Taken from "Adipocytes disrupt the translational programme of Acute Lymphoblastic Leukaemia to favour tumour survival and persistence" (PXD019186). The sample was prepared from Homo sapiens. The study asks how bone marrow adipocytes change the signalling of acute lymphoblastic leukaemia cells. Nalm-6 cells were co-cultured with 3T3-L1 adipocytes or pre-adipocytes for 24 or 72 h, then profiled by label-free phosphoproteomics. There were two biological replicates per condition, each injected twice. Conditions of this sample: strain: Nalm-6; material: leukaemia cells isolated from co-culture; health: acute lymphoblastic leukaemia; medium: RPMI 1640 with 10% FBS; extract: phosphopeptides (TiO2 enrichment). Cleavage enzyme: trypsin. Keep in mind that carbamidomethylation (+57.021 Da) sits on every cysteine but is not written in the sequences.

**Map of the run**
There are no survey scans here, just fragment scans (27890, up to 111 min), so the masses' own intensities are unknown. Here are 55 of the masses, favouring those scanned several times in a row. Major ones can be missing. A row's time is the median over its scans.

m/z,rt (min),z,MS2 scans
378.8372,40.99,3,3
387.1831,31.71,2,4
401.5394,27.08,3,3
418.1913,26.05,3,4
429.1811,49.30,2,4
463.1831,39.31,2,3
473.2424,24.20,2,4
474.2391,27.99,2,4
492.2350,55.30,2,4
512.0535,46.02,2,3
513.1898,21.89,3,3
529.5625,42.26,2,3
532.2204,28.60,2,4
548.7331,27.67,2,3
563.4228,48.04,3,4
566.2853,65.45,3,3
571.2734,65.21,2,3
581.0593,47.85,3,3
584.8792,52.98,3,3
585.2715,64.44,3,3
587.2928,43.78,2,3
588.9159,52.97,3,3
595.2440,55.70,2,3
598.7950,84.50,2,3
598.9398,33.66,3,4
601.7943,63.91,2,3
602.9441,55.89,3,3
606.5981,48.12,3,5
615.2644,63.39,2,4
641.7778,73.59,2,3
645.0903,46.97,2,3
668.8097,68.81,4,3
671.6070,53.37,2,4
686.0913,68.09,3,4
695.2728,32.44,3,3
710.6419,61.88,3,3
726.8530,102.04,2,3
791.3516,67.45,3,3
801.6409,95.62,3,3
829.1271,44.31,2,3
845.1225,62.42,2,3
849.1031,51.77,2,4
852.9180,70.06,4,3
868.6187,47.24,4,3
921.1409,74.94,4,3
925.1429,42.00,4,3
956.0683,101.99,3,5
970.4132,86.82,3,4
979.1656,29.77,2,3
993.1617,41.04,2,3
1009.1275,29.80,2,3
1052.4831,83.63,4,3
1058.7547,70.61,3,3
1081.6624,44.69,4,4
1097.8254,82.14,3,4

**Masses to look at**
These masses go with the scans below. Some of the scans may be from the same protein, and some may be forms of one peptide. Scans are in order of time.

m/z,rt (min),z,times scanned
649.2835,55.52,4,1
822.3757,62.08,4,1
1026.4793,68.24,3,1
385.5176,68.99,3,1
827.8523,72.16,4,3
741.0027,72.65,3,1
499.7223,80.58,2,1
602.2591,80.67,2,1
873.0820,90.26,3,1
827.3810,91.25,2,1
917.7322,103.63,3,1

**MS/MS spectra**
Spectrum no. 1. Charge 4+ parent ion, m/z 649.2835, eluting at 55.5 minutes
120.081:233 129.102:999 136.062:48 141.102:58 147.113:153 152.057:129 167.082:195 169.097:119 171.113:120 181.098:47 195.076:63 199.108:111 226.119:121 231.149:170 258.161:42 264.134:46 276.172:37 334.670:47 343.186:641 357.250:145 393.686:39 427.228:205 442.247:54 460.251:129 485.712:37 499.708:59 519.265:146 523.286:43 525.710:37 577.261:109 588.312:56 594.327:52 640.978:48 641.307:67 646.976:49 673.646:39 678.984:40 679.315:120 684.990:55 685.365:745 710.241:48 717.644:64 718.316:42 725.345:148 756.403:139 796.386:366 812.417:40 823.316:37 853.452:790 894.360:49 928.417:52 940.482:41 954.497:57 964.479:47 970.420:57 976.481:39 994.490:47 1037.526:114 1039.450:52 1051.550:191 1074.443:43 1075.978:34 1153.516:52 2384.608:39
Best candidate: KFPSPPHSSNGHS[+79.9663]PQDTSTS[+79.9663]PIK as its M+1 isotope [0.35]; KFPSPPHS[+79.9663]SNGHSPQDTSTS[+79.9663]PIK as its M+1 isotope [0.10]; KFPSPPHSSNGHS[+79.9663]PQDTS[+79.9663]TSPIK as its M+1 isotope [0.10]; KFPSPPHSS[+79.9663]NGHSPQDTSTS[+79.9663]PIK as its M+1 isotope [0.10]; something unlisted [0.35]
Too few site-determining ions to place the modification firmly.
From: MYND-type zinc finger-containing chromatin reader ZMYND8 (ZMYND8, Q9ULU4), if the peptide is right
Explained peaks under the best match: 120.081 is F immonium, 129.102 is y1-18, 147.113 is y1, 258.161 is b2-18, 276.172 is b2, 357.250 is y3, 442.247 is b4-18, 577.261 is y10(2+), 1153.516 is y10

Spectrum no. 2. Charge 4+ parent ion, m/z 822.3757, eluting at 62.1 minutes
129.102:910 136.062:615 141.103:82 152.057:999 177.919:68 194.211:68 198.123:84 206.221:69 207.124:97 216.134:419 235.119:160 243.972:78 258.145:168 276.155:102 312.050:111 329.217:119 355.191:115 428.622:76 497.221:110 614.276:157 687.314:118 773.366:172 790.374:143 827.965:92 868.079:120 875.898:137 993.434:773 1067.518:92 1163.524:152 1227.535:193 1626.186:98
Best candidate: SKIEEPSVVETTHQDS[+79.9663]PLPHPESTTSDEK as its M+2 isotope [0.25]; SKIEEPS[+79.9663]VVETTHQDSPLPHPESTTSDEK as its M+2 isotope [0.20]; something unlisted [0.55]
Too few site-determining ions to place the modification firmly.
From: Cyclic AMP-dependent transcription factor ATF-2 (ATF2, P15336), if the peptide is right
Explained peaks under the best match: 129.102 is y1-18, 198.123 is b2-18, 216.134 is b2, 258.145 is y2-18, 276.155 is y2, 329.217 is b3, 497.221 is y9(2+), 614.276 is y11(2+), 993.434 is y9, 1227.535 is y11

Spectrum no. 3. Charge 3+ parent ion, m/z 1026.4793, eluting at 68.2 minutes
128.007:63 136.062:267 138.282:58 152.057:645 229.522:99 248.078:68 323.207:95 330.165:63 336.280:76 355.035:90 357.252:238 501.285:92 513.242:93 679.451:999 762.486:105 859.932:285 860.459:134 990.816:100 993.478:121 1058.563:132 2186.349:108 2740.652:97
Best candidate: ESLTEAEVATEKEGEDGDQPTT[+79.9663]PPKPLK as its M+1 isotope [0.60]; something unlisted [0.40]
From: DNA ligase 1 (LIG1, P18858), if the peptide is right
Explained peaks: 323.207 is internal PPK, 330.165 is b3, 357.252 is y3, 679.451 is y6, 762.486 is y7-98, 860.459 is y7, 993.478 is p-98(3+), 1058.563 is y9

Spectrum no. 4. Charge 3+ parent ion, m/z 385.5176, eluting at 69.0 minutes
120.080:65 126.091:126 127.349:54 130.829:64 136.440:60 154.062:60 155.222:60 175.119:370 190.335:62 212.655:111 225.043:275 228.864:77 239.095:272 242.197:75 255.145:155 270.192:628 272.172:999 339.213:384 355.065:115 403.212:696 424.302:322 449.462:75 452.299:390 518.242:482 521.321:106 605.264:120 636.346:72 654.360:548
Best candidate: RIS[+79.9663]LSDMPR [0.95]
From: MYND-type zinc finger-containing chromatin reader ZMYND8 (ZMYND8, Q9ULU4)
Explained peaks: 175.119 is y1, 242.197 is a2, 255.145 is y2-17, 270.192 is b2, 272.172 is y2, 339.213 is b3-98, 403.212 is y3, 452.299 is b4-98, 518.242 is y4, 605.264 is y5, 654.360 is b6-98

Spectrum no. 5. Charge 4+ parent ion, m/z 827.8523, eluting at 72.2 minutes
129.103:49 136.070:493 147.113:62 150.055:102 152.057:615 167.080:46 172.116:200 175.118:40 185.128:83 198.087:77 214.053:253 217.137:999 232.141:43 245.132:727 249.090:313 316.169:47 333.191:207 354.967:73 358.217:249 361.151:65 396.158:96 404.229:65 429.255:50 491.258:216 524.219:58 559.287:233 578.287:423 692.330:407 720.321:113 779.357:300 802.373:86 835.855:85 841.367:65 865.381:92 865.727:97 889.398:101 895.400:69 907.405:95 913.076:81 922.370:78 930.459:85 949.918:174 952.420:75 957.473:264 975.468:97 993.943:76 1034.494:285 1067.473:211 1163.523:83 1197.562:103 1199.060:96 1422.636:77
Best candidate: MLLAAGSAASGN[+0.9840]NHRDDDT[+79.9663]AS[+79.9663]VTSLNSSATGR [0.25]; MLLAAGSAASGNN[+0.9840]HRDDDT[+79.9663]AS[+79.9663]VTSLNSSATGR [0.20]; MLLAAGSAASGNNHRDDDTAS[+79.9663]VTS[+79.9663]LNSSATGR as its M+1 isotope [0.05]; something unlisted [0.50]
From: Transcription initiation factor TFIID subunit 1 (TAF1, P21675), if the peptide is right
Explained peaks under the best match: 175.118 is y1, 217.137 is a2, 232.141 is y2, 245.132 is b2, 333.191 is y3, 358.217 is b3, 404.229 is y4, 429.255 is b4, 491.258 is y5, 524.219 is internal HRDD, 578.287 is y6, 692.330 is y7, 930.459 is b11, 975.468 is y10-18

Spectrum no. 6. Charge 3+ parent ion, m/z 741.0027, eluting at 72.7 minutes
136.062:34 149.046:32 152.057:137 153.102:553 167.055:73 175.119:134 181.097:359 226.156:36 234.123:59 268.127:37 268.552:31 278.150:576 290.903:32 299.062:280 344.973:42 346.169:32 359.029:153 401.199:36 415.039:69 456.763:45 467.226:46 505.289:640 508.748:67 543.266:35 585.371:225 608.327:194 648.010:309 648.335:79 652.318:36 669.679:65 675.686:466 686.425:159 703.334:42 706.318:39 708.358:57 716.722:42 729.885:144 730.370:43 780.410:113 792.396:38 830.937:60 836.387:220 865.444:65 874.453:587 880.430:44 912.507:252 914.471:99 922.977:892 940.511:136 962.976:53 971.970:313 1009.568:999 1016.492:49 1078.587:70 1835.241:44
Best candidate: T[+79.9663]PPSTTVGSHS[+79.9663]PPETPVLTR [0.98]
From: MYND-type zinc finger-containing chromatin reader ZMYND8 (ZMYND8, Q9ULU4)
Explained peaks: 175.119 is y1, 181.097 is b2-98, 278.150 is b3-98, 456.763 is y8(2+), 505.289 is y9(2+), 585.371 is y5, 608.327 is y11-98(2+), 686.425 is y6, 729.885 is y14-98(2+), 780.410 is y15-98(2+), 830.937 is y16-98(2+), 874.453 is y17-98(2+), 912.507 is y8, 922.977 is y18-98(2+), 971.970 is y18(2+), 1009.568 is y9, 1078.587 is y10-98

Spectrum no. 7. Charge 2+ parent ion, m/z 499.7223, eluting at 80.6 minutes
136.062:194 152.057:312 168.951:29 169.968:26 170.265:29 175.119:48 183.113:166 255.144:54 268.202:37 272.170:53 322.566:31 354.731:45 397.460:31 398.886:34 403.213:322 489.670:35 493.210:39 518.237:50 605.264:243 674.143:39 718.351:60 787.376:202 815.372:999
Relative to scan 4, the neutral mass is about 156.10 Da lighter. The peaks in common include scan 4's y1, y2, y3, y4 and y5.
Best candidate: IS[+79.9663]LSDMPR [0.99]
From: MYND-type zinc finger-containing chromatin reader ZMYND8 (ZMYND8, Q9ULU4)
Explained peaks: 175.119 is y1, 183.113 is b2-98, 255.144 is y2-17, 272.170 is y2, 403.213 is y3, 518.237 is y4, 605.264 is y5, 718.351 is y6, 787.376 is y7-98

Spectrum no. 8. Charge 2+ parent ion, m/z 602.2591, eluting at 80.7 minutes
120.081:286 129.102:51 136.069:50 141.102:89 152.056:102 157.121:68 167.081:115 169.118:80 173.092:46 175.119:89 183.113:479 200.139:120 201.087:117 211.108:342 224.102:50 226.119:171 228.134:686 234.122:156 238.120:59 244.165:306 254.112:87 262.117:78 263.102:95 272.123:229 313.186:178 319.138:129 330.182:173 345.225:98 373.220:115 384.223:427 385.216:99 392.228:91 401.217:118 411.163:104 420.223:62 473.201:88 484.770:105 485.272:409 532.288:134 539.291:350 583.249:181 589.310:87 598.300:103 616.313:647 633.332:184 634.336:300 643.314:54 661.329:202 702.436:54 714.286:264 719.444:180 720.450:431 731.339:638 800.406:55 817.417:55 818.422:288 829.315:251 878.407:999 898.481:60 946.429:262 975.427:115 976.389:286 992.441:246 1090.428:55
Best candidate: LNFDMTAS[+79.9663]PK [0.99]
From: MYND-type zinc finger-containing chromatin reader ZMYND8 (ZMYND8, Q9ULU4)
Explained peaks: 120.081 is F immonium, 129.102 is y1-18, 173.092 is internal TA, 200.139 is a2, 211.108 is b2-17, 228.134 is b2, 234.122 is internal NF-28, 244.165 is y2, 262.117 is internal NF, 263.102 is internal FD, 313.186 is y3-98, 384.223 is y4-98, 411.163 is y3, 473.201 is b4-17, 485.272 is y5-98, 583.249 is y5, 616.313 is y6-98, 714.286 is y6, 731.339 is y7-98, 829.315 is y7, 878.407 is y8-98, 976.389 is y8, 992.441 is y9-98, 1090.428 is y9

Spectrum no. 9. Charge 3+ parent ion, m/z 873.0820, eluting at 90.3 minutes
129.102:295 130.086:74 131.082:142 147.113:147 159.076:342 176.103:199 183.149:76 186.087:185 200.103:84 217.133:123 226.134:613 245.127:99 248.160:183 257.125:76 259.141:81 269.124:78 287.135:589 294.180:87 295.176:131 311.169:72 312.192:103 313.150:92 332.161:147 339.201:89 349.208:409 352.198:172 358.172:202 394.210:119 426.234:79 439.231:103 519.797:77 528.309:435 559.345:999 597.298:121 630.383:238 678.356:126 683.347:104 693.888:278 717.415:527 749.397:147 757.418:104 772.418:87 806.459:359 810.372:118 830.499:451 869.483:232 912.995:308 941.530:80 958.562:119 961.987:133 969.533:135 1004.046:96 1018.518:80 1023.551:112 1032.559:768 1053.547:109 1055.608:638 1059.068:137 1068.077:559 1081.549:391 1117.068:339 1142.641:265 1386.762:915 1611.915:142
Best candidate: TGQAGS[+79.9663]LSGS[+79.9663]PKPFSPQLSAPITTK [0.95]
From: MYND-type zinc finger-containing chromatin reader ZMYND8 (ZMYND8, Q9ULU4)
Explained peaks: 129.102 is y1-18, 130.086 is y1-17, 131.082 is a2, 147.113 is y1, 159.076 is b2, 186.087 is internal GQ, 200.103 is internal QA, 217.133 is internal PF-28, 245.127 is internal PF, 248.160 is y2, 257.125 is internal GQA, 259.141 is a3, 269.124 is b3-18, 287.135 is b3, 294.180 is internal PIT-18, 312.192 is internal PIT, 313.150 is internal SPQ, 332.161 is internal PFS, 339.201 is internal PQL, 349.208 is y3, 358.172 is b4, 426.234 is internal SPQL, 519.797 is y10-17(2+), 528.309 is y10(2+), 559.345 is y5, 597.298 is b7-98, 630.383 is y6, 693.888 is y13(2+), 717.415 is y7, 806.459 is y15(2+), 830.499 is y8, 869.483 is y17-98(2+), 912.995 is y18-98(2+), 941.530 is y9-17, 958.562 is y9, 961.987 is y18(2+), 969.533 is y19-98(2+), 1018.518 is y19(2+), 1055.608 is y10, 1081.549 is y21-98(2+), 1117.068 is y22-98(2+), 1142.641 is y11, 1386.762 is y13, 1611.915 is y15

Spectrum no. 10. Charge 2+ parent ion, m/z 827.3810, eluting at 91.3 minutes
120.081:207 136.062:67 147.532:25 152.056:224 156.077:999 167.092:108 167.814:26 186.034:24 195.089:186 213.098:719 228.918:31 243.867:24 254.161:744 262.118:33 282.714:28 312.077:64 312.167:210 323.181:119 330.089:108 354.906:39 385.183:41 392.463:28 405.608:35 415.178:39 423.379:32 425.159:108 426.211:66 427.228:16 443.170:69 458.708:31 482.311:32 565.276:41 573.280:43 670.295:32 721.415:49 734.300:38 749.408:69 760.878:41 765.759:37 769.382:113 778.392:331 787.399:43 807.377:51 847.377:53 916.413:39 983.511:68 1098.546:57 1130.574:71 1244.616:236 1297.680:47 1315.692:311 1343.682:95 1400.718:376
Best candidate: RPS[+79.9663]QNAISFFNVGH [0.99]
From: Oxysterol-binding protein-related protein 11 (OSBPL11, Q9BXB4)
Explained peaks: 120.081 is F immonium, 156.077 is y1, 195.089 is y2-18, 213.098 is y2, 254.161 is b2, 262.118 is internal FN, 312.167 is y3, 323.181 is b3-98, 426.211 is y4, 427.228 is internal QNAI, 458.708 is b8-18(2+), 573.280 is y5, 734.300 is b6, 749.408 is b7-98, 778.392 is p-98(2+), 807.377 is y7, 847.377 is b7, 916.413 is b8-18, 983.511 is b9-98, 1130.574 is b10-98, 1244.616 is b11-98, 1343.682 is b12-98, 1400.718 is b13-98

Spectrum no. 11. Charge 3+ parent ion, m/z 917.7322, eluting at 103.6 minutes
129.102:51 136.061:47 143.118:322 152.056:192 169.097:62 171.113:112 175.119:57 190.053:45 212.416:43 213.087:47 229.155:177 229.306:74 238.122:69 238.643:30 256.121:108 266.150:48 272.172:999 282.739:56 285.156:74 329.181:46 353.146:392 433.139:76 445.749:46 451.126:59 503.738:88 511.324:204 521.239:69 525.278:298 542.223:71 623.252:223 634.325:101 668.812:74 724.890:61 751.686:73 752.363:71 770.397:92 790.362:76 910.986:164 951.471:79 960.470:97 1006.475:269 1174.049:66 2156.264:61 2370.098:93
Best candidate: GLNPDGT[+79.9663]PALSTLGGFS[+79.9663]PASKPSS[+79.9663]PR [0.45]; GLNPDGTPALS[+79.9663]TLGGFS[+79.9663]PASKPSS[+79.9663]PR [0.20]; GLNPDGTPALST[+79.9663]LGGFS[+79.9663]PASKPSS[+79.9663]PR [0.15]; something unlisted [0.20]
Too few site-determining ions to place the modification firmly.
From: Cyclin-L1 (CCNL1, Q9UK58), if the peptide is right
Explained peaks under the best match: 143.118 is a2, 169.097 is internal PA, 171.113 is b2, 175.119 is y1, 213.087 is internal PD, 272.172 is y2, 285.156 is b3, 329.181 is internal TLGG, 503.738 is y9(2+), 525.278 is y5-98, 623.252 is y5, 668.812 is y13-98(2+), 1006.475 is y9

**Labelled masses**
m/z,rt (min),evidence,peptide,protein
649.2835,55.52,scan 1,KFPSPPHSSNGHS[+79.9663]PQDTSTS[+79.9663]PIK as its M+1 isotope (only a guess),"ZMYND8, if the peptide is right"
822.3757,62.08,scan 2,SKIEEPSVVETTHQDS[+79.9663]PLPHPESTTSDEK as its M+2 isotope (only a guess),"ATF2, if the peptide is right"
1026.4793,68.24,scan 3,ESLTEAEVATEKEGEDGDQPTT[+79.9663]PPKPLK as its M+1 isotope (uncertain),"LIG1, if the peptide is right"
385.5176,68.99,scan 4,RIS[+79.9663]LSDMPR,ZMYND8
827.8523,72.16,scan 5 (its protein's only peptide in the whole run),MLLAAGSAASGN[+0.9840]NHRDDDT[+79.9663]AS[+79.9663]VTSLNSSATGR (only a guess),"TAF1, if the peptide is right (rests on one peptide)"
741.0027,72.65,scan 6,T[+79.9663]PPSTTVGSHS[+79.9663]PPETPVLTR,ZMYND8
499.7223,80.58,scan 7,IS[+79.9663]LSDMPR,ZMYND8
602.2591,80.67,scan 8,LNFDMTAS[+79.9663]PK,ZMYND8
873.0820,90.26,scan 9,TGQAGS[+79.9663]LSGS[+79.9663]PKPFSPQLSAPITTK,ZMYND8
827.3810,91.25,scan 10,RPS[+79.9663]QNAISFFNVGH,OSBPL11
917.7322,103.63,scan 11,GLNPDGT[+79.9663]PALSTLGGFS[+79.9663]PASKPSS[+79.9663]PR (only a guess),"CCNL1, if the peptide is right"

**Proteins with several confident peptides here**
- Scans 4, 6, 7, 8 and 9: 5 peptides of MYND-type zinc finger-containing chromatin reader ZMYND8 (ZMYND8, Q9ULU4). These scans cover residues 399-408, 423-431, 481-505 and 746-765 of its 1186 residues. Scan 1 may belong here too.